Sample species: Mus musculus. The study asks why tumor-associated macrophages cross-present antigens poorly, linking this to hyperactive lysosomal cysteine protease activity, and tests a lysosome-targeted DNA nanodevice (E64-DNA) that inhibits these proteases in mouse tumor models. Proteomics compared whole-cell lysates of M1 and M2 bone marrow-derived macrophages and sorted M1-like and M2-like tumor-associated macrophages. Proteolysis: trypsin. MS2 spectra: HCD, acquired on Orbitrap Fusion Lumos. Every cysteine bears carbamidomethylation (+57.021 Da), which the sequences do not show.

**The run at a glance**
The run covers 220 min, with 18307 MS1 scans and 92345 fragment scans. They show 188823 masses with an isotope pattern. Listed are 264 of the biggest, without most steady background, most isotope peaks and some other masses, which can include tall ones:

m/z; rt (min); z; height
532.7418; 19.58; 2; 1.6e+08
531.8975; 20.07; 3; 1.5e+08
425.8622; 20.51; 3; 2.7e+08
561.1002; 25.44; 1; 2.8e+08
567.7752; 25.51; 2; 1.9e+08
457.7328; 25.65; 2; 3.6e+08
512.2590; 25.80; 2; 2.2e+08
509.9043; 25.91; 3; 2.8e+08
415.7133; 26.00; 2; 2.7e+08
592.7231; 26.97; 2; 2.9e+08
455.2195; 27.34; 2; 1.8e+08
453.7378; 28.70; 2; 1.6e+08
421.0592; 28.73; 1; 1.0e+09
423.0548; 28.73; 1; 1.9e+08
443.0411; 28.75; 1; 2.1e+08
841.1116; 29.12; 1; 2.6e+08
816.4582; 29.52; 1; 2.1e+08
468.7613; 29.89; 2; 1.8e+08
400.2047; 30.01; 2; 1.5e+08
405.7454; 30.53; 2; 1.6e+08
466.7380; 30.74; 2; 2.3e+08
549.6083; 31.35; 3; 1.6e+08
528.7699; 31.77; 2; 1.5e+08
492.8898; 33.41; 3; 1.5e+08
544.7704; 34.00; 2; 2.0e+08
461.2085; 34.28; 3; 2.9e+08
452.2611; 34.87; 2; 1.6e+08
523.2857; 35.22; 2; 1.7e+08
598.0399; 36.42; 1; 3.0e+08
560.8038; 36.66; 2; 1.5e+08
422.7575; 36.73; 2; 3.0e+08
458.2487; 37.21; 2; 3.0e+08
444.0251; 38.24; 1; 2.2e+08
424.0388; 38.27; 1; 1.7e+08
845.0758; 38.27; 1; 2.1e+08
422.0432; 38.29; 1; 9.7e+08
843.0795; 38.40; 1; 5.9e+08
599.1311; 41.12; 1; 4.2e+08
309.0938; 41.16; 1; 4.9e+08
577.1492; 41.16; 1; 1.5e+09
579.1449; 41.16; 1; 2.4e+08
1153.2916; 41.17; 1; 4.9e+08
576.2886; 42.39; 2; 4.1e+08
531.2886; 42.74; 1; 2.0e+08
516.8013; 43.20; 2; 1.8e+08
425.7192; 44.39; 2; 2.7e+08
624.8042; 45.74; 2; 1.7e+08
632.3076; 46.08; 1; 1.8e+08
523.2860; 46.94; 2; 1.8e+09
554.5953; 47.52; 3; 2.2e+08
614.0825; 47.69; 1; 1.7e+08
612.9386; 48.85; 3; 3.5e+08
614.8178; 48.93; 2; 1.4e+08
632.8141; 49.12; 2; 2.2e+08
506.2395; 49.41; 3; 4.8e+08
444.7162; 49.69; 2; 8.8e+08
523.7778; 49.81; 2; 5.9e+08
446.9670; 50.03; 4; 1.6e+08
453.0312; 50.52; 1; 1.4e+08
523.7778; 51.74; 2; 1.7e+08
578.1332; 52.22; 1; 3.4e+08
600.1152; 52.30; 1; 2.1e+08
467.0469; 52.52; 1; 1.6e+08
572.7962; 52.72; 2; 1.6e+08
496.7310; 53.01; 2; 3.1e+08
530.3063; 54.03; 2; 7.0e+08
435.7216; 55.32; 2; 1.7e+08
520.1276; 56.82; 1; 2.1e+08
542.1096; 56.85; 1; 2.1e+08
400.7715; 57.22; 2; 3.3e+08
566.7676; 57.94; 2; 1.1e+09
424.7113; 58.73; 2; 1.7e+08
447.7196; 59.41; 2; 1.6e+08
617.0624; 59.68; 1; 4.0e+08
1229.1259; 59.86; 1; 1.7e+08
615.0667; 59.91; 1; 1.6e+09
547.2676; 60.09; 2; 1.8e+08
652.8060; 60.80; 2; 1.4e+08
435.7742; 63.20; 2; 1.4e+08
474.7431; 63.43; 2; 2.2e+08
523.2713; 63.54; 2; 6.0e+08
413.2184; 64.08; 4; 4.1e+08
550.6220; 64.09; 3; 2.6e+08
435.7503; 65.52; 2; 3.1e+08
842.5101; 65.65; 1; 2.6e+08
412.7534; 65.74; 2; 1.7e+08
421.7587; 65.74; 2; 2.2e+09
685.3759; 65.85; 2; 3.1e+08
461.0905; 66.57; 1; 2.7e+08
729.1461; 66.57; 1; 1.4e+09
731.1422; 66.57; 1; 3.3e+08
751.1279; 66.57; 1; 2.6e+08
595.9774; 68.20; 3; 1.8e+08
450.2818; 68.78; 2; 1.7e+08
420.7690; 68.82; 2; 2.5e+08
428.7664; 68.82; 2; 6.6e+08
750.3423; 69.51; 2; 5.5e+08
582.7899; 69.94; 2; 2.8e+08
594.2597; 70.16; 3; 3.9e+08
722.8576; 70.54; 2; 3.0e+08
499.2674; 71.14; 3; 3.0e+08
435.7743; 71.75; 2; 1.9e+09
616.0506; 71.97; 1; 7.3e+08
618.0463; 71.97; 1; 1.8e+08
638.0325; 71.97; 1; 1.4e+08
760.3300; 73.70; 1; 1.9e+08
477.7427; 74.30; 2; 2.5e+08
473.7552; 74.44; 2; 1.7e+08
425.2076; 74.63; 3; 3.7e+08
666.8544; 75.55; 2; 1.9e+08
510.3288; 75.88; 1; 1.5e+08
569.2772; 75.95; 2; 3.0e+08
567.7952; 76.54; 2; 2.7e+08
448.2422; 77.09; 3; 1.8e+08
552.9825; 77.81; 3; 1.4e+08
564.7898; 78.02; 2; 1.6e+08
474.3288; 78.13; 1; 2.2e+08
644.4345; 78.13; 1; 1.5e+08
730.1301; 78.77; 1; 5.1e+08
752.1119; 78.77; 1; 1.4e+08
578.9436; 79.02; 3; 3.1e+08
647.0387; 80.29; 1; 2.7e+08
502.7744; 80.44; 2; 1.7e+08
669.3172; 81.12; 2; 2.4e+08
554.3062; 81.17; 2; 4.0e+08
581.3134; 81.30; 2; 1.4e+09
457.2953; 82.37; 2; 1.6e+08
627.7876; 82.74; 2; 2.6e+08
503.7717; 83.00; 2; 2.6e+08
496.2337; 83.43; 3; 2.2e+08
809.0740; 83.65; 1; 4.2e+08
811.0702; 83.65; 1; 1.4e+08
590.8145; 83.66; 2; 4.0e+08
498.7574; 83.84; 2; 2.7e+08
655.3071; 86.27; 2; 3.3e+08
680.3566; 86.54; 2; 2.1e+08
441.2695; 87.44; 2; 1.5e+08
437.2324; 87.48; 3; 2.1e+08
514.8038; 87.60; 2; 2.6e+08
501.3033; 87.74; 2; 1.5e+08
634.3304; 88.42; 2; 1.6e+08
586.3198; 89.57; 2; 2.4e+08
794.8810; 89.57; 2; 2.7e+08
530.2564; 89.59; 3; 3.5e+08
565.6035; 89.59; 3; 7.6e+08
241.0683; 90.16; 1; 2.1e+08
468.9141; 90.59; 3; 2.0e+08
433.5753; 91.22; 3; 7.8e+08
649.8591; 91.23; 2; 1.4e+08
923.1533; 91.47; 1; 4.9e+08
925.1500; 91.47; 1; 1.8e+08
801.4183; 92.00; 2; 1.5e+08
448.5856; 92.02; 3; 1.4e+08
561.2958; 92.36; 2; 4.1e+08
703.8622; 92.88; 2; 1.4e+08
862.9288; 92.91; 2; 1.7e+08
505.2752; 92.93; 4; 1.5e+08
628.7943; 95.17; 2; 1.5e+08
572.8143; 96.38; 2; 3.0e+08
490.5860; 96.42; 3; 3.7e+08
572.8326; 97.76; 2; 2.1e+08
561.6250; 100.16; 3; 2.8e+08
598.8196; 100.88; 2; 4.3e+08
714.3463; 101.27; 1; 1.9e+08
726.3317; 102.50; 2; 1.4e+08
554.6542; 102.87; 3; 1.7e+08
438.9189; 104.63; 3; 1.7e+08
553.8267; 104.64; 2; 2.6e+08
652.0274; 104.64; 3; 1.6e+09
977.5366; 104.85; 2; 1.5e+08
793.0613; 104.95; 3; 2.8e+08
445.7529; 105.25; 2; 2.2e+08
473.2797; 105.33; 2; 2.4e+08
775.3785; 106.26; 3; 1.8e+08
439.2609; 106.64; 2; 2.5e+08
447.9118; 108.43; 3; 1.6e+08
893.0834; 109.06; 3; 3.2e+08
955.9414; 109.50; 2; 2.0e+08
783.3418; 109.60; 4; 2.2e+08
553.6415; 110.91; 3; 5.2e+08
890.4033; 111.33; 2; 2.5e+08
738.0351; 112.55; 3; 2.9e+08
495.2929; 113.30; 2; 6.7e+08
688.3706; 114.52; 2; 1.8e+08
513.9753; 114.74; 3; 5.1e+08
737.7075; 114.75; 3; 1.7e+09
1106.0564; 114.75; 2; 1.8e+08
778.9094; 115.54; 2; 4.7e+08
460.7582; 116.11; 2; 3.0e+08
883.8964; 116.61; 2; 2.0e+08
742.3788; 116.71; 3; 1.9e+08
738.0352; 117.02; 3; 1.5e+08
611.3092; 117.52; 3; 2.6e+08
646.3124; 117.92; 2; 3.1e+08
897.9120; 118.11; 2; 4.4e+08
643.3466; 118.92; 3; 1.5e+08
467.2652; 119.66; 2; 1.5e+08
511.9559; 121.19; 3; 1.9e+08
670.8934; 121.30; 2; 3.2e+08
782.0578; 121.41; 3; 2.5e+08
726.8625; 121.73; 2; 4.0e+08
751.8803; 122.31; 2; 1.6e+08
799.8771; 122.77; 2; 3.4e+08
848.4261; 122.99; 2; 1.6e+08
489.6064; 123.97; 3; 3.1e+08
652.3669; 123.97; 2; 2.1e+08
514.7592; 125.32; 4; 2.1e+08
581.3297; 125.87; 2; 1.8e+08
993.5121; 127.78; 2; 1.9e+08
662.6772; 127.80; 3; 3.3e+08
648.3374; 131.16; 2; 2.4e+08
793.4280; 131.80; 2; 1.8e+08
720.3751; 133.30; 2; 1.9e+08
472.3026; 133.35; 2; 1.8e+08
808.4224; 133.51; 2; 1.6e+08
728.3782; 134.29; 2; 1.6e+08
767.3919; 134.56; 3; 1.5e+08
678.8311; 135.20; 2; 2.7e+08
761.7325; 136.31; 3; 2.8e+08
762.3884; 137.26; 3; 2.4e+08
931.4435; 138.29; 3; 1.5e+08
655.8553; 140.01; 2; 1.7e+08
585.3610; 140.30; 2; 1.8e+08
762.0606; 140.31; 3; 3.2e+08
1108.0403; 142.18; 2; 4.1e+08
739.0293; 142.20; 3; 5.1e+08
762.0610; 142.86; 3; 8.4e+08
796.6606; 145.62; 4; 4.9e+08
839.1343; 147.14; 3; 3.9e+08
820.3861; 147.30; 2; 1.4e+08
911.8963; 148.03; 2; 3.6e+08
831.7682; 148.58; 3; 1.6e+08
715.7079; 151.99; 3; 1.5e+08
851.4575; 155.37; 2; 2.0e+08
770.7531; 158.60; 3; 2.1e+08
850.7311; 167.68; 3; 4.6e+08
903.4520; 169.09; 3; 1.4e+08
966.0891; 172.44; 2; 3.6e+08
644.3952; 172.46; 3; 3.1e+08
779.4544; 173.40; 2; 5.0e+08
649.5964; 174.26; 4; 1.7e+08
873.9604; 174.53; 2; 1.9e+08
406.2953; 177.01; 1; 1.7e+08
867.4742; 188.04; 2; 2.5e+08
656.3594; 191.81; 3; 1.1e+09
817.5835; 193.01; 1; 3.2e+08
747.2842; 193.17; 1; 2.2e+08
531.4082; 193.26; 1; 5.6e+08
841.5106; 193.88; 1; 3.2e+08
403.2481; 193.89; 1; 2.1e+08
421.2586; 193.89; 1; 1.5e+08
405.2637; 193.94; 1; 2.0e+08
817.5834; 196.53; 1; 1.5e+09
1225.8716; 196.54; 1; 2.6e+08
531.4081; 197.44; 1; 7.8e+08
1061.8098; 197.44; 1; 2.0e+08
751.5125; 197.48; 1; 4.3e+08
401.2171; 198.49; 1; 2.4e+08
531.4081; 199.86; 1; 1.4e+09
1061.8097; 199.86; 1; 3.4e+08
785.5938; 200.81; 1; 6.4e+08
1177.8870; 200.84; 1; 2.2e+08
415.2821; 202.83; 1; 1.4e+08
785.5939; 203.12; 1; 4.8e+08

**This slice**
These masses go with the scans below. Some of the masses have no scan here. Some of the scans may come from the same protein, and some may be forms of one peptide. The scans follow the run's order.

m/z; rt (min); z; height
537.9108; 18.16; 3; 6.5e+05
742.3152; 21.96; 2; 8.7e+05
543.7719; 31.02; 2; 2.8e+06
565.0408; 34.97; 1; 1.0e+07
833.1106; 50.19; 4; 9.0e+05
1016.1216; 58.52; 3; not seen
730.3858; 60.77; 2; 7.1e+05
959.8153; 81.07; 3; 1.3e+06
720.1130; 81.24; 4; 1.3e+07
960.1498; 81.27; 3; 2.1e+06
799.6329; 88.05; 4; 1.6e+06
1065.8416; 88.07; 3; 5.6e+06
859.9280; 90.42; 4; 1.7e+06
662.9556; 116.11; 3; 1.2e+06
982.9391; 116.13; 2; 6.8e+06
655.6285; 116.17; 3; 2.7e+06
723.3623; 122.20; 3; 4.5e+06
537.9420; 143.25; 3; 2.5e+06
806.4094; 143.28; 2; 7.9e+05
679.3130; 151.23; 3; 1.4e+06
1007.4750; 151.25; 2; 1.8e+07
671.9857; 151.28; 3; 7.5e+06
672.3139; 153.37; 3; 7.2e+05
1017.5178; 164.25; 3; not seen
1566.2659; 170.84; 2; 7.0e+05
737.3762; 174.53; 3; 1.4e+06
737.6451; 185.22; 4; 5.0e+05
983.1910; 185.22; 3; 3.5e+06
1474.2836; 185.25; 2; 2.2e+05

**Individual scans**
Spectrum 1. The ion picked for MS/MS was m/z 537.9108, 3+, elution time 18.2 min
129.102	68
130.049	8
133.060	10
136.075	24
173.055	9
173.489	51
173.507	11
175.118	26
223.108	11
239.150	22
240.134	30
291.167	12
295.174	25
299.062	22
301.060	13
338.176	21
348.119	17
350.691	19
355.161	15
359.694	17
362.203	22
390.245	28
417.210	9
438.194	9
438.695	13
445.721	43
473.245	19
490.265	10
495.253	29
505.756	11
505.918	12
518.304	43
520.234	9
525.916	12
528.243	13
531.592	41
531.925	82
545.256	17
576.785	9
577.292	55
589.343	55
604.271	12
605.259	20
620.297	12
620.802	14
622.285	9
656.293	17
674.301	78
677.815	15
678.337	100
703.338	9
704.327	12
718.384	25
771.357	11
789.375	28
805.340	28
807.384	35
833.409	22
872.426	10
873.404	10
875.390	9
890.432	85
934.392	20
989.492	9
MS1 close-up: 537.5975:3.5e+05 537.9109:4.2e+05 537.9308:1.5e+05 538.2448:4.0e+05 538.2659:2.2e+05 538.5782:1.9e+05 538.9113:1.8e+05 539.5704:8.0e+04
Annotated peaks: y3 at 291.167, y4 at 362.203, y5 at 490.265, y6 at 577.292, y7 at 678.337, y8 at 807.384, b5 at 545.256, b6 at 674.301, b7 at 805.340, b8 at 934.392, y1-18 at 129.102, y8-18 at 789.375, b6-18 at 656.293
Proposed sequence: KAESEEMETSQAGSK (near certain)
From: Heat shock 70 kDa protein 4 (Hspa4, Q61316)

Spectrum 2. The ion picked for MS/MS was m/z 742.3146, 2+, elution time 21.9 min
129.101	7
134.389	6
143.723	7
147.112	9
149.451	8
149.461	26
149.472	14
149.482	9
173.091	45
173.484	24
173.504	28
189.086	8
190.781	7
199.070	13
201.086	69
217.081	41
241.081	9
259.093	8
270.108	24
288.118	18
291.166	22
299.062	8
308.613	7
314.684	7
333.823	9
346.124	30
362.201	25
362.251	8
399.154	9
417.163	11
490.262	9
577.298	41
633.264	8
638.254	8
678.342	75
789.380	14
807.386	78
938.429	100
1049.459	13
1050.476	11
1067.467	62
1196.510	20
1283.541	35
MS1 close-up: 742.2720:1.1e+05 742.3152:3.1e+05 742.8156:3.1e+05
Compared with scan 1, the neutral mass is about 128.10 Da lighter. Shared peaks include scan 1's y3, y4, y5, y6, y7 and y8. Shifted by that mass: that scan's b5 to 417.163 (b4 here).
Annotated peaks: y1 at 147.112, y3 at 291.166, y4 at 362.201, y5 at 490.262, y6 at 577.298, y7 at 678.342, y8 at 807.386, y9 at 938.429, y10 at 1067.467, y11 at 1196.510, y12 at 1283.541, b2 at 201.086, b3 at 288.118, b4 at 417.163, y1-18 at 129.101, y8-18 at 789.380, y10-18 at 1049.459, y12-18^2 at 633.264, b3-18 at 270.108, b4-18 at 399.154, a2 at 173.091, int TS at 189.086, int ES-18 at 199.070, int ES at 217.081, int EE-18 at 241.081, int EE at 259.093, int ESE at 346.124
Proposed sequence: AESEEMETSQAGSK (near certain)
From: Heat shock 70 kDa protein 4 (Hspa4, Q61316)

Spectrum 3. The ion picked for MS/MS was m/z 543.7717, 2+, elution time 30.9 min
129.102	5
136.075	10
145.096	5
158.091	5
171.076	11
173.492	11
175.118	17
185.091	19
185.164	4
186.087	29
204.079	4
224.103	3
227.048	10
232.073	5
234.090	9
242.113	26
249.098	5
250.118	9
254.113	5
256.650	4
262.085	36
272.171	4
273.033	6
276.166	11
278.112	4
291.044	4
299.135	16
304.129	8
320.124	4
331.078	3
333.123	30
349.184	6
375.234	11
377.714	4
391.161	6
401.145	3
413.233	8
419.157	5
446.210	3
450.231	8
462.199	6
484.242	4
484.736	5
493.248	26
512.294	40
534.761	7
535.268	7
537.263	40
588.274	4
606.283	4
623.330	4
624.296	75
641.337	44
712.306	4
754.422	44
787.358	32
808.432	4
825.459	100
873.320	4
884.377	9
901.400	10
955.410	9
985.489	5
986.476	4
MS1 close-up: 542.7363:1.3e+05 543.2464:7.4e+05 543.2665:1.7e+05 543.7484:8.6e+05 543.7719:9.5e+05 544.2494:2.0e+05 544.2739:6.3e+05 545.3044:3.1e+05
Annotated peaks: y1 at 175.118, y2 at 276.166, y3 at 375.234, y4 at 512.294, y4^2 at 256.650, y5 at 641.337, y6 at 754.422, y6^2 at 377.714, y7 at 825.459, y7^2 at 413.233, y8 at 985.489, y8^2 at 493.248, b2 at 262.085, b3 at 333.123, b4 at 446.210, b6 at 712.306, y1-17 at 158.091, y5-18 at 623.330, y7-17 at 808.432, y8-18^2 at 484.242, y8-17^2 at 484.736, a2 at 234.090, prec-18^2 at 534.761, int CA-28 at 204.079, int CA at 232.073
Proposed sequence: TCALEHVTR (near certain)
From: Pleckstrin homology domain-containing family O member 2 (Plekho2, Q8K124)

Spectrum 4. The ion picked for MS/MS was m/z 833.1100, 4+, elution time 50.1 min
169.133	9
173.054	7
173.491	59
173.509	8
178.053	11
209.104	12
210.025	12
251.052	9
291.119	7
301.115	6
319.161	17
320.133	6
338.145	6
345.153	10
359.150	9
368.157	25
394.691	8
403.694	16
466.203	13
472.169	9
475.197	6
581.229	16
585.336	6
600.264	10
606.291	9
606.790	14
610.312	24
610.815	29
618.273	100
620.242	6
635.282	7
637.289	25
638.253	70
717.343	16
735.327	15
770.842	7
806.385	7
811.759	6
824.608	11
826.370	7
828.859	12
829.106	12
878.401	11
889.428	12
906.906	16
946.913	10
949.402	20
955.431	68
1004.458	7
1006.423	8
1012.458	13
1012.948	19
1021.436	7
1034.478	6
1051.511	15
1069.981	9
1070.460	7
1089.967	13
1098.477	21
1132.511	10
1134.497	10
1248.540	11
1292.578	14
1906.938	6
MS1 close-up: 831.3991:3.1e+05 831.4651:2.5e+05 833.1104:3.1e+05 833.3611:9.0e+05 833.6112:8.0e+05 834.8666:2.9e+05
Annotated peaks: y3 at 319.161, y6 at 618.273, y7 at 717.343, y8^2 at 394.691, y9 at 889.428, y10 at 1004.458, y12 at 1132.511, y13^2 at 635.282, y15^2 at 735.327, y16^2 at 770.842, y18^2 at 878.401, y19^2 at 906.906, y20^2 at 955.431, y20^3 at 637.289, y21^2 at 1012.458, y23^2 at 1098.477, y26^2 at 1248.540, b2 at 209.104, b3 at 338.145, b4 at 466.203, b5 at 581.229, b5^2 at 291.119, b6 at 638.253, b7^2 at 368.157, b9 at 949.402, b10 at 1006.423, y6-18 at 600.264, y17-17^2 at 826.370, y20-17^2 at 946.913, y23-17^2 at 1089.967, b3-18 at 320.133, b6-18 at 620.242, b7-18^2 at 359.150, prec-17^4 at 828.859, int N[Deamidated]G at 173.054, int QN[Deamidated]G at 301.115, int PSDGD at 472.169, prec-17^4 isotope at 829.106
Proposed sequence: HAEQN[Deamidated]GPVDGQGDNPGSQAAEHGADTAVPSDGDK (near certain)
From: Heat shock 70 kDa protein 4 (Hspa4, Q61316)

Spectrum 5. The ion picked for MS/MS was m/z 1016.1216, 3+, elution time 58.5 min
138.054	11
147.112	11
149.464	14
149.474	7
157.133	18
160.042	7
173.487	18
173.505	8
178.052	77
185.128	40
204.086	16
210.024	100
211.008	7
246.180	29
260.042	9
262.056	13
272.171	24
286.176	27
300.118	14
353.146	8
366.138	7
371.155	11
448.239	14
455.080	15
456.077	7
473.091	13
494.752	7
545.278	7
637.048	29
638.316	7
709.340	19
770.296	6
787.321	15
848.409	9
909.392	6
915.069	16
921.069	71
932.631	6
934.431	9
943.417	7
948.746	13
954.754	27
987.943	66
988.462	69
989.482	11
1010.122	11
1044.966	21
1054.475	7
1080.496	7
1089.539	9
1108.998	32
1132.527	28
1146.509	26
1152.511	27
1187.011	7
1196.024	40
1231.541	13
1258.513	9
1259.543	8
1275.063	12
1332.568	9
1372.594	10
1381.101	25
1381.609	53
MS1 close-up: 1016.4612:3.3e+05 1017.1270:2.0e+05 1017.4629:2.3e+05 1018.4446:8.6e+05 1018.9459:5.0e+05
Annotated peaks: y1 at 147.112, y2 at 246.180, y4 at 448.239, y9^2 at 494.752, y10 at 1089.539, y10^2 at 545.278, y18^2 at 987.943, y19^2 at 1044.966, y20^2 at 1080.496, y21^2 at 1108.998, y22^2 at 1152.511, y23^2 at 1196.024, y24^2 at 1231.541, y25^2 at 1275.063, y26^2 at 1332.568, y27^2 at 1381.101, y27^3 at 921.069, y28^3 at 954.754, b2 at 185.128, b3 at 286.176, y23-18^2 at 1187.011, y27-17^2 at 1372.594, b7-18 at 638.316, b12-18 at 1054.475, a2 at 157.133, prec-18^3 at 1010.122, int PDS at 300.118, int PDSA at 371.155, y27^2 isotope at 1381.609
Proposed sequence: ALTPDSASSGANPESQEDAETPAKEDSDVK (near certain)
From: Pleckstrin homology domain-containing family O member 2 (Plekho2, Q8K124)

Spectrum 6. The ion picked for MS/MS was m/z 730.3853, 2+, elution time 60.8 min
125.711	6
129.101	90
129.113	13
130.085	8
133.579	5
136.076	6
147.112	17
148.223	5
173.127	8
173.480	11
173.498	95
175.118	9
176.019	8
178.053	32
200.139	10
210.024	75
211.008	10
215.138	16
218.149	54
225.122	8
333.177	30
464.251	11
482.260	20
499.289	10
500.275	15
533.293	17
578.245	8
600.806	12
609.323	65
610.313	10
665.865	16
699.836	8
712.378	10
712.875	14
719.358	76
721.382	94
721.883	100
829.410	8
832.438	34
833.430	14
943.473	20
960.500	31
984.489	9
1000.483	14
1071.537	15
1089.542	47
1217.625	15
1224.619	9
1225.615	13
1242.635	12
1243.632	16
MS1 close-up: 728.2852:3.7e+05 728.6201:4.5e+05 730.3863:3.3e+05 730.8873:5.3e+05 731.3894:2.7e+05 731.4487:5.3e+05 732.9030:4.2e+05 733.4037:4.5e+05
Annotated peaks: y1 at 147.112, y2 at 218.149, y3 at 333.177, y5 at 533.293, y7 at 719.358, y8 at 832.438, y9 at 960.500, y10 at 1089.542, y11 at 1217.625, y11^2 at 609.323, y12^2 at 665.865, b4 at 500.275, b11 at 1242.635, y1-18 at 129.101, y1-17 at 130.085, y2-18 at 200.139, y9-17 at 943.473, y10-18 at 1071.537, y11-17^2 at 600.806, b2-18 at 225.122, b4-18 at 482.260, b5-18 at 610.313, b11-18 at 1224.619, a2 at 215.138, prec-18^2 at 721.382, int LKEQ at 499.289, prec-18^2 isotope at 721.883, b11-18 isotope at 1225.615, b11 isotope at 1243.632
Proposed sequence: ELKEQLGESIDAK (near certain)
From: Nucleolar RNA helicase 2 (Ddx21, Q9JIK5)

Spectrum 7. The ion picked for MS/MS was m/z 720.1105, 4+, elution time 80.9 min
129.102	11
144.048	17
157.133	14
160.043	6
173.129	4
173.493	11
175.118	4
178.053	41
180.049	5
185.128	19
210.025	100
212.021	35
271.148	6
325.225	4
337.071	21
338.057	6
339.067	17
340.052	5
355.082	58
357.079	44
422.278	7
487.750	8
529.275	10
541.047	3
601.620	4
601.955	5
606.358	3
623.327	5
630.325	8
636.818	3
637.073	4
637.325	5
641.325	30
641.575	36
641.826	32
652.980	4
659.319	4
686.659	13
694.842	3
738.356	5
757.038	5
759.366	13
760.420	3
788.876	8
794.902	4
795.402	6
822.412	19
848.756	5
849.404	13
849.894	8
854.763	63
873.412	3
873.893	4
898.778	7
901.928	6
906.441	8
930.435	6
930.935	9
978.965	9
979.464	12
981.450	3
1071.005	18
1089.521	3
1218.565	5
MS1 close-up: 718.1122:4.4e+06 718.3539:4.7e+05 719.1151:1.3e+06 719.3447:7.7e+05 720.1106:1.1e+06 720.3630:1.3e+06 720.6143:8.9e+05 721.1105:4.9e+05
Annotated peaks: y1 at 175.118, y5 at 529.275, y6 at 630.325, y7 at 759.366, y9^2 at 487.750, y10 at 1089.521, y11 at 1218.565, y12^2 at 659.319, y13^2 at 694.842, y14^2 at 738.356, y15^2 at 788.876, y17^2 at 901.928, y17^3 at 601.620, y18^2 at 930.435, y19^2 at 978.965, y19^3 at 652.980, y21^2 at 1071.005, y22^3 at 757.038, y24^3 at 822.412, y25^3 at 854.763, y25^4 at 641.325, b2 at 185.128, a2 at 157.133, int PVK at 325.225, int PPVK at 422.278, y17^3 isotope at 601.955, y25^4 isotope at 641.575, y25^4 2nd isotope at 641.826, y18^2 isotope at 930.935, y19^2 isotope at 979.464
Proposed sequence: ALMPPVKPSPGPETSAVEDSKETPAGER (near certain)
From: Pleckstrin homology domain-containing family O member 2 (Plekho2, Q8K124)

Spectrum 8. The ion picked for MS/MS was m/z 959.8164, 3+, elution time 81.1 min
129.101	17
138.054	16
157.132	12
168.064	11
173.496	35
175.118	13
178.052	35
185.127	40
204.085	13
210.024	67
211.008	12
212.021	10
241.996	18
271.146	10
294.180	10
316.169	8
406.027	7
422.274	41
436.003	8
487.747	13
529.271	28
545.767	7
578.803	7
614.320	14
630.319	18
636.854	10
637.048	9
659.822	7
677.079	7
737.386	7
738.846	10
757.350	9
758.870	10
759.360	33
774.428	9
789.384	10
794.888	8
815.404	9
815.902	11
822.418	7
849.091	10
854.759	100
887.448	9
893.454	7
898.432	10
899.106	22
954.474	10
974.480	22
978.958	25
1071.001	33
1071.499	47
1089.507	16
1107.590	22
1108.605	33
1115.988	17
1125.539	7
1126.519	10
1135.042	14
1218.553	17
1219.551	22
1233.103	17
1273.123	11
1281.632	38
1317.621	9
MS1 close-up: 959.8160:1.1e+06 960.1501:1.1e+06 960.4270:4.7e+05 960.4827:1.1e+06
Same neutral mass as scan 7, in a different charge state and at about the same time. Recurring here: that scan's y6, y7, y9^2, y10, y11, y19^2, y21^2 and y25^3.
Annotated peaks: y1 at 175.118, y5 at 529.271, y6 at 630.319, y7 at 759.360, y8 at 887.448, y9 at 974.480, y9^2 at 487.747, y10 at 1089.507, y11 at 1218.553, y12 at 1317.621, y19^2 at 978.958, y21^2 at 1071.001, y22^2 at 1135.042, y24^2 at 1233.103, y25^2 at 1281.632, y25^3 at 854.759, y26^3 at 898.432, b2 at 185.127, b3 at 316.169, y10-18 at 1071.499, y22-17^2 at 1126.519, y25-17^2 at 1273.123, a2 at 157.132, int PPV at 294.180, int PPVK at 422.274, y11 isotope at 1219.551
Proposed sequence: ALMPPVKPSPGPETSAVEDSKETPAGER (near certain)
From: Pleckstrin homology domain-containing family O member 2 (Plekho2, Q8K124)

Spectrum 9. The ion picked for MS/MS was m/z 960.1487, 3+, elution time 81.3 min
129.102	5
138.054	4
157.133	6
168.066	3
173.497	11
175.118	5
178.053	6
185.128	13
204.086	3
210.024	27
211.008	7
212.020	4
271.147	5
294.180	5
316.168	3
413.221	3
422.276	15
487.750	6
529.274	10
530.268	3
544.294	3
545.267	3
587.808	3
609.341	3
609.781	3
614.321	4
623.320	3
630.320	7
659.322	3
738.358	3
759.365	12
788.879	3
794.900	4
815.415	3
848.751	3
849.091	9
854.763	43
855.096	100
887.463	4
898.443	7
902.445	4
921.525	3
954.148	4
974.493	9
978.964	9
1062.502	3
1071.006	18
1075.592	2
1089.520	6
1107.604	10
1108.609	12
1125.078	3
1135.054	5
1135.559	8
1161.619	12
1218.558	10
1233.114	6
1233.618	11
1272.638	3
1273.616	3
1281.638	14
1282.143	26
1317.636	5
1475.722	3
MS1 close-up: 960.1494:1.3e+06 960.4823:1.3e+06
Annotated peaks: y1 at 175.118, y5 at 529.274, y6 at 630.320, y7 at 759.365, y8 at 887.463, y9 at 974.493, y9^2 at 487.750, y10 at 1089.520, y10^2 at 545.267, y11 at 1218.558, y11^2 at 609.781, y12 at 1317.636, y12^2 at 659.322, y14 at 1475.722, y14^2 at 738.358, y15^2 at 788.879, y19^2 at 978.964, y21^2 at 1071.006, y22^2 at 1135.054, y24^2 at 1233.114, y25^2 at 1281.638, y25^3 at 854.763, y26^3 at 898.443, b2 at 185.128, b3 at 316.168, b4 at 413.221, b6 at 609.341, b9 at 921.525, b11 at 1075.592, y21-17^2 at 1062.502, y25-18^2 at 1272.638, a2 at 157.133, prec-17^3 at 954.148, int PPV at 294.180, int PPVK at 422.276, y25^3 isotope at 855.096, y22^2 isotope at 1135.559, y24^2 isotope at 1233.618, y25^2 isotope at 1282.143
Proposed sequence: ALMPPVKPSPGPETSAVEDSKETPAGER picked at isotope +1 (near certain)
From: Pleckstrin homology domain-containing family O member 2 (Plekho2, Q8K124)

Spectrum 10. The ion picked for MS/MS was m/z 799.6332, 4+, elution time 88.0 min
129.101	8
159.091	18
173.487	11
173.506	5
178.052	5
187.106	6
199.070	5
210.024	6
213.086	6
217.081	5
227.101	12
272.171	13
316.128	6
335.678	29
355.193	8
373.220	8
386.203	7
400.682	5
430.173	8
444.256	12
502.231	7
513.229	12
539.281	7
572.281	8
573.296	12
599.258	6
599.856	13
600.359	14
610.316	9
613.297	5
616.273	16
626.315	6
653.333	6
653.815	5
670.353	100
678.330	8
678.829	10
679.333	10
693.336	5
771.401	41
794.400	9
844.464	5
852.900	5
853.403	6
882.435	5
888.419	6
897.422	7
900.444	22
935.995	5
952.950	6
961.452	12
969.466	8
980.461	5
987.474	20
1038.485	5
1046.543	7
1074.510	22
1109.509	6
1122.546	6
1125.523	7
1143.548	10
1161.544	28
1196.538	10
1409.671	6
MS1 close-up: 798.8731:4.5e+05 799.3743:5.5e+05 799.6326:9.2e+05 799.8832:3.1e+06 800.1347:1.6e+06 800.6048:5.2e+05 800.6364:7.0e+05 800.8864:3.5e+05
Annotated peaks: y2 at 272.171, y3 at 373.220, y4 at 444.256, y5 at 573.296, y6 at 670.353, y6^2 at 335.678, y7 at 771.401, y7^2 at 386.203, y8 at 900.444, y9 at 987.474, y10 at 1074.510, y11 at 1161.544, b2 at 187.106, b4 at 502.231, b5 at 616.273, b8 at 897.422, b13 at 1409.671, b18^2 at 961.452, y6-17 at 653.333, y8-18 at 882.435, y9-18 at 969.466, y13-17^2 at 693.336, b16-18^2 at 852.900, b17-18^2 at 888.419, b18-17^2 at 952.950, int ES-18 at 199.070, int ES at 217.081, int PE at 227.101, int WE at 316.128, int WEN at 430.173, int PESAQ at 513.229, int PSPEK at 539.281, int PEKPSA at 610.316, int PESAQL at 626.315, Imm-W at 159.091, b16-18^2 isotope at 853.403
Proposed sequence: VSWENPSPEKPSAPESAQLSSSETPEATPR (near certain)
From: Pleckstrin homology domain-containing family O member 2 (Plekho2, Q8K124)

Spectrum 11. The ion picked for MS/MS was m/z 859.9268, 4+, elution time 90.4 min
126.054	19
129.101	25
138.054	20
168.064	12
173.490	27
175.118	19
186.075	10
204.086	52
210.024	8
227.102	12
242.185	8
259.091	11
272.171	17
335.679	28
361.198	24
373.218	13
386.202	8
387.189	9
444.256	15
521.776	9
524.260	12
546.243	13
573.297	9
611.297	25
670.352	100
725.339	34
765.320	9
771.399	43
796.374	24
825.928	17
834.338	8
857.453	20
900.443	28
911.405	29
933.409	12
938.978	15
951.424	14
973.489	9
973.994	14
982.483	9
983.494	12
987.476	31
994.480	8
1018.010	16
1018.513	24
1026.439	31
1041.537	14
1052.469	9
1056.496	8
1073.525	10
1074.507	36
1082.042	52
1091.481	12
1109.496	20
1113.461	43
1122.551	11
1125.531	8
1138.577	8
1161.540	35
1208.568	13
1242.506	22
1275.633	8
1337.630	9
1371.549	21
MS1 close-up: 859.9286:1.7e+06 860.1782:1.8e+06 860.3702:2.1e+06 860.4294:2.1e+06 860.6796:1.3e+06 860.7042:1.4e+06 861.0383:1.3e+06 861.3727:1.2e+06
Against scan 10, the neutral mass is about 241.17 Da heavier. Recurring here: scan 10's y6, y6^2, y7, y7^2, y8, y9, y10 and y11. Moved by the same mass, divided by the ion's charge: that scan's b5 to 857.453 (b7 here), b8 to 1138.577 (b10 here), b18^2 to 1082.042 (b20^2 here).
Annotated peaks: y1 at 175.118, y2 at 272.171, y3 at 373.218, y4 at 444.256, y5 at 573.297, y6 at 670.352, y6^2 at 335.679, y7 at 771.399, y7^2 at 386.202, y8 at 900.443, y9 at 987.476, y10 at 1074.507, y11 at 1161.540, b2 at 242.185, b7 at 857.453, b9 at 1041.537, b10 at 1138.577, b15^2 at 825.928, b17^2 at 938.978, b18^2 at 982.483, b19^2 at 1018.010, b20^2 at 1082.042, y10-18 at 1056.496, b18-18^2 at 973.489, b20-17^2 at 1073.525, int PE at 227.102, b18-18^2 isotope at 973.994, b19^2 isotope at 1018.513
Proposed sequence: LKVSWENPSPEKPSAPESAQLSSSETPEATPR (near certain)
From: Pleckstrin homology domain-containing family O member 2 (Plekho2, Q8K124)
Apparently also in the isolation window: YGSGSGQQSVTGVEESDDANSYWR, charge 3, m/z 860.37; its peaks: y2 at 361.198, y3 at 524.260, y4 at 611.297, y5 at 725.339, b8 at 765.320, y6 at 796.374, y7 at 911.405, b11 at 1052.469, y9 at 1113.461, y10 at 1242.506, y11 at 1371.549

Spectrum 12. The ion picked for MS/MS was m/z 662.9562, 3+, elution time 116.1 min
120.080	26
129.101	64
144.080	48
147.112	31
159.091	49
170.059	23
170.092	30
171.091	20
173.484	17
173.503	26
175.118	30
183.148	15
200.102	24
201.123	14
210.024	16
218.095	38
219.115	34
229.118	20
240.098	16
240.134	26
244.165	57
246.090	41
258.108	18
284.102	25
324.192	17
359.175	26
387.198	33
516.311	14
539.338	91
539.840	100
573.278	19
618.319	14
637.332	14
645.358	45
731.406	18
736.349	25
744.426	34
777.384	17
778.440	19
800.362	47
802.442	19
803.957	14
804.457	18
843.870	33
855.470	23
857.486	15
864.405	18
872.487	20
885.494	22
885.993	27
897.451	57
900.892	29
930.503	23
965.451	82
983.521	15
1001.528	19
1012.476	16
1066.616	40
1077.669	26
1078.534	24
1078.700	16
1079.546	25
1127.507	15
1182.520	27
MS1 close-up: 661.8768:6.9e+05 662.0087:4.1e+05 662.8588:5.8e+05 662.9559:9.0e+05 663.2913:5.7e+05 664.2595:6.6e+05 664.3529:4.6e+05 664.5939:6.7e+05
Annotated peaks: y1 at 147.112, y2 at 244.165, y14^2 at 800.362, y15^2 at 843.870, y16^2 at 900.892, y1-18 at 129.101, b2-17 at 284.102, Imm-F at 120.080, Imm-W at 159.091
Proposed sequence: WNSPAEEGLSDCEVFPK with a sodium ion in place of a proton (+21.982 Da) (unlocalised) (toss-up)
From: Heat shock 70 kDa protein 4 (Hspa4, Q61316), if the peptide is right

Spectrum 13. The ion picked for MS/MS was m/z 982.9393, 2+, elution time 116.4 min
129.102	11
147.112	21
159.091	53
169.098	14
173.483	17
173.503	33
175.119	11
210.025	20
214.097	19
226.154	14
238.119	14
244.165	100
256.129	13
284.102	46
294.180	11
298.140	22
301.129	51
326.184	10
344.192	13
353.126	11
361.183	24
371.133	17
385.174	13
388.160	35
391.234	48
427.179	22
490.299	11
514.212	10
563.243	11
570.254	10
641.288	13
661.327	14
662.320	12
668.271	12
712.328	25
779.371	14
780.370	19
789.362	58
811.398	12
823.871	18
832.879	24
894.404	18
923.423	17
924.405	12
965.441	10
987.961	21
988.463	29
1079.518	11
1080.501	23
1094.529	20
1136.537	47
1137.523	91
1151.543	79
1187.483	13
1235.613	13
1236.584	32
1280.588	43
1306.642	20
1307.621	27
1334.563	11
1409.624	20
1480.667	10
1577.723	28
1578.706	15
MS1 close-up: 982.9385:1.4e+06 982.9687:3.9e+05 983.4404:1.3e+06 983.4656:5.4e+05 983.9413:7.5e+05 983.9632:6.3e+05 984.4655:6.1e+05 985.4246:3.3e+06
Annotated peaks: y1 at 147.112, y2 at 244.165, y3 at 391.234, y4 at 490.299, y6 at 779.371, y7 at 894.404, y9 at 1094.529, y10 at 1151.543, y11 at 1280.588, y12 at 1409.624, y13 at 1480.667, y14 at 1577.723, y14^2 at 789.362, y15^2 at 832.879, b2 at 301.129, b3 at 388.160, y1-18 at 129.102, y2-18 at 226.154, y15-18^2 at 823.871, b2-17 at 284.102, b3-17 at 371.133, b6-17 at 668.271, int PA at 169.098, int SPA-18 at 238.119, int SPA at 256.129, int PAE at 298.140, int SPAE at 385.174, int PAEE at 427.179, Imm-W at 159.091
Proposed sequence: WNSPAEEGLSDCEVFPK (near certain)
From: Heat shock 70 kDa protein 4 (Hspa4, Q61316)

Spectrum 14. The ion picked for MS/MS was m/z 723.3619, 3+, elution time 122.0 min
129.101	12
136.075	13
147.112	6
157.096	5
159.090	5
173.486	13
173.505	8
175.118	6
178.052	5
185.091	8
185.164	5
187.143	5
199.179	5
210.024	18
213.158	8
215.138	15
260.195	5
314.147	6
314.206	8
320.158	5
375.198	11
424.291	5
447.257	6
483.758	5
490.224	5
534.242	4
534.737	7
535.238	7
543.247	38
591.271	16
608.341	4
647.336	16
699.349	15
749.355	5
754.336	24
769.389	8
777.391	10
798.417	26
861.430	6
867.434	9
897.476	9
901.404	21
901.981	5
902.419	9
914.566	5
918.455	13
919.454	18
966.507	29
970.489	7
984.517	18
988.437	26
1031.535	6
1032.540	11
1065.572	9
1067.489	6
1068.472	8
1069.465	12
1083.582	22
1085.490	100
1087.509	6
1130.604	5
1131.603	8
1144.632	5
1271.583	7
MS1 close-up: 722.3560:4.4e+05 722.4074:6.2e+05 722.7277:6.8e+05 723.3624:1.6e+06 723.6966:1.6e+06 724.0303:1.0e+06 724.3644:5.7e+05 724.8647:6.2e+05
Annotated peaks: y1 at 175.118, y3 at 375.198, y4 at 490.224, y5 at 591.271, y6 at 754.336, y7 at 901.404, y8 at 988.437, y9 at 1085.490, y9^2 at 543.247, y11 at 1271.583, b4 at 424.291, b6 at 699.349, b7 at 798.417, b8 at 897.476, b9 at 984.517, b10 at 1083.582, y9-18^2 at 534.242, y9-17^2 at 534.737, b9-18 at 966.507, b9-18^2 at 483.758, b10-18 at 1065.572, int PS-28 at 157.096, int PS at 185.091, Imm-Y at 136.075, y9-17^2 isotope at 535.238
Proposed sequence: KPVVDCVVSVPSFYTDAER (near certain)
From: Heat shock 70 kDa protein 4 (Hspa4, Q61316)

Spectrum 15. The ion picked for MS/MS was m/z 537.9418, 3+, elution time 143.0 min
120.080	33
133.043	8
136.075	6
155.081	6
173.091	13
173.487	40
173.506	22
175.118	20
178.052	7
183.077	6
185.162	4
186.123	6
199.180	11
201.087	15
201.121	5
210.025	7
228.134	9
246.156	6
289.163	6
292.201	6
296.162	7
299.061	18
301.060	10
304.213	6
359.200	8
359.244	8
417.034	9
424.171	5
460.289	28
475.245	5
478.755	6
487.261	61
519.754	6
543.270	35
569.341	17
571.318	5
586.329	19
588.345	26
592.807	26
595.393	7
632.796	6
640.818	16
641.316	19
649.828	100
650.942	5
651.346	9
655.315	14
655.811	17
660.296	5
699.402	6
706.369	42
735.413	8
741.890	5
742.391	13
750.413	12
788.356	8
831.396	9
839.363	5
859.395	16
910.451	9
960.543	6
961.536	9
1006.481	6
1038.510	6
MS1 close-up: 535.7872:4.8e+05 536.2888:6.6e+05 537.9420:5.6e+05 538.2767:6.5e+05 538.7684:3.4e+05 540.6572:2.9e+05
Annotated peaks: y1 at 175.118, y2 at 246.156, y3 at 359.244, y4 at 460.289, y5 at 588.345, y6 at 735.413, y9^2 at 543.270, y10^2 at 592.807, y11^2 at 649.828, y12^2 at 706.369, y13^2 at 741.890, b2 at 201.087, y5-17 at 571.318, y11-18^2 at 640.818, y11-17^2 at 641.316, b2-18 at 183.077, b3-18 at 296.162, b6-18 at 660.296, b7-18 at 788.356, b8-18 at 859.395, a2 at 173.091, int IN at 228.134, Imm-F at 120.080
Proposed sequence: EAINVEQAFQTIAR with a sodium ion in place of a proton (+21.982 Da) (unlocalised) (very likely)
From: Ras-related protein Rab-7a (Rab7a, P51150)

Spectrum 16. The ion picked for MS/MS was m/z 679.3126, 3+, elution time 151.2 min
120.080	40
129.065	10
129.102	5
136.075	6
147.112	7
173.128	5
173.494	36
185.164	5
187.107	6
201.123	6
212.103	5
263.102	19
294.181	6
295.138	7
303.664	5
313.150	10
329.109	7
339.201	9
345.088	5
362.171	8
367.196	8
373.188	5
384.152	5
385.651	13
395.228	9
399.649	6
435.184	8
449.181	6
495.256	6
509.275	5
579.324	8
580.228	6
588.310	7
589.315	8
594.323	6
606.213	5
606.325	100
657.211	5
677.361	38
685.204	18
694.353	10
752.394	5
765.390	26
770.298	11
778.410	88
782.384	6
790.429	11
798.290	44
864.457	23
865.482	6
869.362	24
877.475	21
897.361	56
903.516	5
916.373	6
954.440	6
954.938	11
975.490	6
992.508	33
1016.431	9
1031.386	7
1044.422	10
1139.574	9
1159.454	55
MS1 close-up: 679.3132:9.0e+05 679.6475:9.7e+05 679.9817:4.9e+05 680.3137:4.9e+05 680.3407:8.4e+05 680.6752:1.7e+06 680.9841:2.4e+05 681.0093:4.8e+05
Annotated peaks: y1 at 147.112, y2 at 294.181, y3 at 395.228, y4 at 509.275, y5 at 606.325, y5^2 at 303.664, y6 at 677.361, y7 at 778.410, y8 at 877.475, y9 at 992.508, y10 at 1139.574, y16^2 at 954.440, b2 at 129.065, b6 at 685.204, b7 at 798.290, b8 at 897.361, b9 at 1044.422, b10 at 1159.454, y1-18 at 129.102, y5-18 at 588.310, y9-17 at 975.490, a6 at 657.211, a7 at 770.298, a8 at 869.362, a9 at 1016.431, int VT-28 at 173.128, int VT at 201.123, int PN at 212.103, int FD at 263.102, int PNT-18 at 295.138, int PNT at 313.150, int VFD at 362.171, int CVL at 373.188, Imm-F at 120.080, y16^2 isotope at 954.938
Proposed sequence: GADCCVLVFDVTAPNTFK plus a sodium ion in place of a proton (+21.982 Da), site not determined (very likely)
From: Ras-related protein Rab-7a (Rab7a, P51150)

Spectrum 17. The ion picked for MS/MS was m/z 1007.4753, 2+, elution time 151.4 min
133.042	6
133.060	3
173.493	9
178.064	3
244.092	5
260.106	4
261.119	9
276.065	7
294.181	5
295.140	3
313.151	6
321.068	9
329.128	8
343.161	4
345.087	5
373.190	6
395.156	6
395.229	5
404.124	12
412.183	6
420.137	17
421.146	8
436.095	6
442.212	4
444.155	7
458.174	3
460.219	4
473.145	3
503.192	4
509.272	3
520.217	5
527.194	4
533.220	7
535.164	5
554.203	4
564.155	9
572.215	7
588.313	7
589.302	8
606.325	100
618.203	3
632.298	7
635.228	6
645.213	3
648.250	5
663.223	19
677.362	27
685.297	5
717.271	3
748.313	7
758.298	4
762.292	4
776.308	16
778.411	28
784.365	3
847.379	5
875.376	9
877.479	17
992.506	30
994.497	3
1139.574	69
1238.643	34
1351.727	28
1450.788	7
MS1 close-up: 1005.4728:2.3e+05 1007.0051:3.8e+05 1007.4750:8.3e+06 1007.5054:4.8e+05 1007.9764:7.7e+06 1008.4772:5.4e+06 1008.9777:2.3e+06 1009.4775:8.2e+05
Compared with scan 16, this peptide measures about 21.98 Da lighter. Recurring here: scan 16's y3, y4, y5, y6, y7, y8, y9 and y10. Shifted by that mass: that scan's b6 to 663.223, b7 to 776.308, b8 to 875.376.
Annotated peaks: y2 at 294.181, y3 at 395.229, y4 at 509.272, y5 at 606.325, y6 at 677.362, y7 at 778.411, y8 at 877.479, y9 at 992.506, y10 at 1139.574, y11 at 1238.643, y12 at 1351.727, y13 at 1450.788, b3 at 244.092, b4 at 404.124, b5 at 564.155, b6 at 663.223, b7 at 776.308, b8 at 875.376, y5-18 at 588.313, y5-17 at 589.302, b6-18 at 645.213, b7-18 at 758.298, a6 at 635.228, a7 at 748.313, a8 at 847.379, int CV at 260.106, int DC at 276.065, int PNT-18 at 295.140, int PNT at 313.151, int CC at 321.068, int CVL at 373.190, int CCV at 420.137, int DCC at 436.095, int PNTF at 460.219, int CCVL at 533.220, int DCCV at 535.164, Imm-C(cam) at 133.042
Proposed sequence: GADCCVLVFDVTAPNTFK (near certain)
From: Ras-related protein Rab-7a (Rab7a, P51150)

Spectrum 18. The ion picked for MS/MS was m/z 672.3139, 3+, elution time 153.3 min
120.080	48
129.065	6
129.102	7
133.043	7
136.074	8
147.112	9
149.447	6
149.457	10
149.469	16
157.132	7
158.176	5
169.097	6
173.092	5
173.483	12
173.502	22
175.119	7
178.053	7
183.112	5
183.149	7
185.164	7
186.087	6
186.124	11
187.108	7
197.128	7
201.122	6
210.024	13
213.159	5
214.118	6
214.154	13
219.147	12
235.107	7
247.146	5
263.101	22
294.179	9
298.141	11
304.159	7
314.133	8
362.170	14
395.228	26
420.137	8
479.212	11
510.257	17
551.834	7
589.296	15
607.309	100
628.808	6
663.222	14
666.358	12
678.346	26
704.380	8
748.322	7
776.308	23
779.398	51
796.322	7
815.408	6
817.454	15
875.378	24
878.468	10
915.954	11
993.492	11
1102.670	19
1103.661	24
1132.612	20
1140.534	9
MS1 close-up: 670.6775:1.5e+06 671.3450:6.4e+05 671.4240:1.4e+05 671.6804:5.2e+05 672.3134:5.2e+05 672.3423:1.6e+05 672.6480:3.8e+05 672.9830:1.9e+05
Compared with scan 17, the neutral mass is about 0.98 Da heavier. The peaks in common include that scan's b6, b7, b8, y2 and y3. Shifted by that mass: scan 17's y4 to 510.257, y5 to 607.309, y6 to 678.346, y7 to 779.398, y8 to 878.468.
Annotated peaks: y1 at 147.112, y2 at 294.179, y3 at 395.228, y4 at 510.257, y5 at 607.309, y5^2 at 304.159, y6 at 678.346, y7 at 779.398, y8 at 878.468, y9 at 993.492, b2 at 129.065, b6 at 663.222, b7 at 776.308, b8 at 875.378, y1-18 at 129.102, y5-18 at 589.296, int AP at 169.097, int TA at 173.092, int VT-18 at 183.112, int VL-28 at 185.164, int VT at 201.122, int VL at 213.159, int FD-28 at 235.107, int VF at 247.146, int FD at 263.101, int PN[Deamidated]T at 314.133, int VFD at 362.170, int CCV at 420.137, Imm-F at 120.080, Imm-C(cam) at 133.043
Proposed sequence: GADCCVLVFDVTAPN[Deamidated]TFK (near certain)
From: Ras-related protein Rab-7a (Rab7a, P51150)

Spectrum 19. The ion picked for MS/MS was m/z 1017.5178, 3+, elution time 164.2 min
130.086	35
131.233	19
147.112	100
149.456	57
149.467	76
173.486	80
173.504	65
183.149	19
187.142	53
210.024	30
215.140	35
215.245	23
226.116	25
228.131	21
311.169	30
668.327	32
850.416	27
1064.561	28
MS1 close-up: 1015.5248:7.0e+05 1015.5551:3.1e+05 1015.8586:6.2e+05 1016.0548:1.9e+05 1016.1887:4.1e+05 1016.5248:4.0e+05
Annotated peaks: none
Proposed sequence: no peptide assigned

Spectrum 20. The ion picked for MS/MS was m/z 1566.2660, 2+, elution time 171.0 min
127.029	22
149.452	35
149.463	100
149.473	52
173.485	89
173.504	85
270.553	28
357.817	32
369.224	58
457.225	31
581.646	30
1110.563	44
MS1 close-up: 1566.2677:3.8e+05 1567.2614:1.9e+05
Annotated peaks: y3 at 369.224, b4 at 457.225
Proposed sequence: LDLDVPDSGPPVFAPLSDISEDQPQEPPR picked at isotope +1 (toss-up)
From: Pleckstrin homology domain-containing family O member 2 (Plekho2, Q8K124), if the peptide is right

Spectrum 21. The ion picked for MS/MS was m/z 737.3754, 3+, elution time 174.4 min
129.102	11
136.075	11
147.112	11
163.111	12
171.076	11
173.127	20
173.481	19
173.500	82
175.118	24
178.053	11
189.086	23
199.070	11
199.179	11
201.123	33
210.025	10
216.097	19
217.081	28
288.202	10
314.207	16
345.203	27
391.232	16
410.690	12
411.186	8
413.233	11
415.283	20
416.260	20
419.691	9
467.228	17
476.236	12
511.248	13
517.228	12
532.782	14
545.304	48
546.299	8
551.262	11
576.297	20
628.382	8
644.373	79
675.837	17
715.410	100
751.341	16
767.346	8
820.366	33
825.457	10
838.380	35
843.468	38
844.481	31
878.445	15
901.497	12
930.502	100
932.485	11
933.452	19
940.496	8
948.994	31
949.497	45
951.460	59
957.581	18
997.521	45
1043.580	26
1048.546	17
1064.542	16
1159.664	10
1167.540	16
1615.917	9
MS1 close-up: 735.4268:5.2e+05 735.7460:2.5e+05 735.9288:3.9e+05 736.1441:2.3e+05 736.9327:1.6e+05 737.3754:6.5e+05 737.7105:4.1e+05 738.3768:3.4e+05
Annotated peaks: y1 at 175.118, y2 at 288.202, y3 at 416.260, y4 at 545.304, y5 at 644.373, y6 at 715.410, y7 at 843.468, y8 at 930.502, y9 at 1043.580, y17^2 at 948.994, y18^2 at 997.521, b2 at 217.081, b4 at 411.186, b7 at 767.346, b8 at 838.380, b11 at 1167.540, y7-18 at 825.457, y7-18^2 at 413.233, y17-17^2 at 940.496, b2-18 at 199.070, b8-18 at 820.366, a2 at 189.086, int SL-28 at 173.127, int SL at 201.123, int SQ at 216.097, int SLL at 314.207, int PPPV at 391.232, int PPPVC at 551.262, y17^2 isotope at 949.497
Proposed sequence: SEPPPVCAESLLSQAVEQLR (near certain)
From: Pleckstrin homology domain-containing family O member 2 (Plekho2, Q8K124)

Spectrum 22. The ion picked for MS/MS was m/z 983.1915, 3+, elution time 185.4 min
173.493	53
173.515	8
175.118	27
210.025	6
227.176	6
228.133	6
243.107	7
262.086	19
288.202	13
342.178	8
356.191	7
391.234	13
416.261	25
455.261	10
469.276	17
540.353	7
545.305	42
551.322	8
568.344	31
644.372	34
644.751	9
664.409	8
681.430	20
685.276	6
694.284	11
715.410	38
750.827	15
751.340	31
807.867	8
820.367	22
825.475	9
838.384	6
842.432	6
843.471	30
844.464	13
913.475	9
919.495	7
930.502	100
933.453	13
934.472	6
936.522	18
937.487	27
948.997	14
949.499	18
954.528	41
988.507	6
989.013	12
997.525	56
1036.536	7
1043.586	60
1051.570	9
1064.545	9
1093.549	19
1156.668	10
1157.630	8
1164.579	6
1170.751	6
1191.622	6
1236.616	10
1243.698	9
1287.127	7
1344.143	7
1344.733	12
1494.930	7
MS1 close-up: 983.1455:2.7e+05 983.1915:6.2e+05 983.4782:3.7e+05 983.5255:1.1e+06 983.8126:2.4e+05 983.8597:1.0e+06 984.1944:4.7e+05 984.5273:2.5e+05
Relative to scan 21, this peptide measures about 737.45 Da heavier. The peaks in common include scan 21's y4, y5, y6, y7, y8, y9, y17^2 and y18^2. Moved by the same mass: scan 21's b2 to 954.528 (b9 here).
Annotated peaks: y1 at 175.118, y2 at 288.202, y3 at 416.261, y4 at 545.305, y5 at 644.372, y6 at 715.410, y7 at 843.471, y8 at 930.502, y9 at 1043.586, y10 at 1156.668, y11 at 1243.698, y17^2 at 948.997, y18^2 at 997.525, b2 at 227.176, b4 at 469.276, b5 at 568.344, b6 at 681.430, b8 at 825.475, b9 at 954.528, b10 at 1051.570, y8-17 at 913.475, y18-18^2 at 988.507, y18-17^2 at 989.013, b5-17 at 551.322, b6-17 at 664.409, b9-18 at 936.522, b9-17 at 937.487, a5 at 540.353, int LN at 228.133, int NQ at 243.107, int NQV at 342.178, int LNQ at 356.191, int PPPV at 391.234, int LNQV at 455.261, y17^2 isotope at 949.499
Proposed sequence: LLNQVLGSEPPPVCAESLLSQAVEQLR (near certain)
From: Pleckstrin homology domain-containing family O member 2 (Plekho2, Q8K124)

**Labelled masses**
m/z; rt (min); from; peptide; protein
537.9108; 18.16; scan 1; KAESEEMETSQAGSK; Hspa4
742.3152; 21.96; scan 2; AESEEMETSQAGSK; Hspa4
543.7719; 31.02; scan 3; TCALEHVTR; Plekho2
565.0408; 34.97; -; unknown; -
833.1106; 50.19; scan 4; HAEQN[Deamidated]GPVDGQGDNPGSQAAEHGADTAVPSDGDK; Hspa4
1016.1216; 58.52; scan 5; ALTPDSASSGANPESQEDAETPAKEDSDVK; Plekho2
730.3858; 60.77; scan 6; ELKEQLGESIDAK; Ddx21
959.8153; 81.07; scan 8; ALMPPVKPSPGPETSAVEDSKETPAGER; Plekho2
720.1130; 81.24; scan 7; ALMPPVKPSPGPETSAVEDSKETPAGER; Plekho2
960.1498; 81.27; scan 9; ALMPPVKPSPGPETSAVEDSKETPAGER picked at isotope +1; Plekho2
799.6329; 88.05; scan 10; VSWENPSPEKPSAPESAQLSSSETPEATPR; Plekho2
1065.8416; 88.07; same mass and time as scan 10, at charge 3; VSWENPSPEKPSAPESAQLSSSETPEATPR; Plekho2
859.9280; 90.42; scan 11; LKVSWENPSPEKPSAPESAQLSSSETPEATPR; Plekho2
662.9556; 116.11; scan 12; WNSPAEEGLSDCEVFPK with a sodium ion in place of a proton (+21.982 Da) (unlocalised) (only a guess); Hspa4, if the peptide is right
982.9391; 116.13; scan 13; WNSPAEEGLSDCEVFPK; Hspa4
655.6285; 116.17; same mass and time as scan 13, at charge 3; WNSPAEEGLSDCEVFPK; Hspa4
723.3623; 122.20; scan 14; KPVVDCVVSVPSFYTDAER; Hspa4
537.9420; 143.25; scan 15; EAINVEQAFQTIAR, carrying a sodium ion in place of a proton (+21.982 Da) at an undetermined site; Rab7a
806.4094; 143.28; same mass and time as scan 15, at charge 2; EAINVEQAFQTIAR with a sodium ion in place of a proton (+21.982 Da) (unlocalised); Rab7a
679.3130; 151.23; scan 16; GADCCVLVFDVTAPNTFK and a sodium ion in place of a proton (+21.982 Da), position not fixed by the fragments; Rab7a
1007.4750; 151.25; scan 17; GADCCVLVFDVTAPNTFK; Rab7a
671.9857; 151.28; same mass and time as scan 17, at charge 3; GADCCVLVFDVTAPNTFK; Rab7a
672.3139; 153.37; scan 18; GADCCVLVFDVTAPN[Deamidated]TFK; Rab7a
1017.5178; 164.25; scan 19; unknown; -
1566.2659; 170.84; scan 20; LDLDVPDSGPPVFAPLSDISEDQPQEPPR picked at isotope +1 (uncertain); Plekho2, if the peptide is right
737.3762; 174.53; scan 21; SEPPPVCAESLLSQAVEQLR; Plekho2
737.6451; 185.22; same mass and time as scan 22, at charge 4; LLNQVLGSEPPPVCAESLLSQAVEQLR; Plekho2
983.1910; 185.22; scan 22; LLNQVLGSEPPPVCAESLLSQAVEQLR; Plekho2
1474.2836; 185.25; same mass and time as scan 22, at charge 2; LLNQVLGSEPPPVCAESLLSQAVEQLR; Plekho2

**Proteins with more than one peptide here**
- Scans 1, 2, 4, 13 and 14: 5 peptides of Heat shock 70 kDa protein 4 (Hspa4, Q61316). These scans cover residues 135-153, 406-422, 545-559 and 800-833 of its 841 residues. Scan 12 may belong here too.
- Scans 3, 5, 7, 8, 9, 10, 11, 21 and 22: 7 peptides of Pleckstrin homology domain-containing family O member 2 (Plekho2, Q8K124). These scans cover residues 135-143, 203-260, 271-302 and 431-457 of its 495 residues. Scan 20 may belong here too.
- Scans 15, 16, 17 and 18: 2 peptides of Ras-related protein Rab-7a (Rab7a, P51150). These scans cover residues 80-97 and 158-171 of its 207 residues.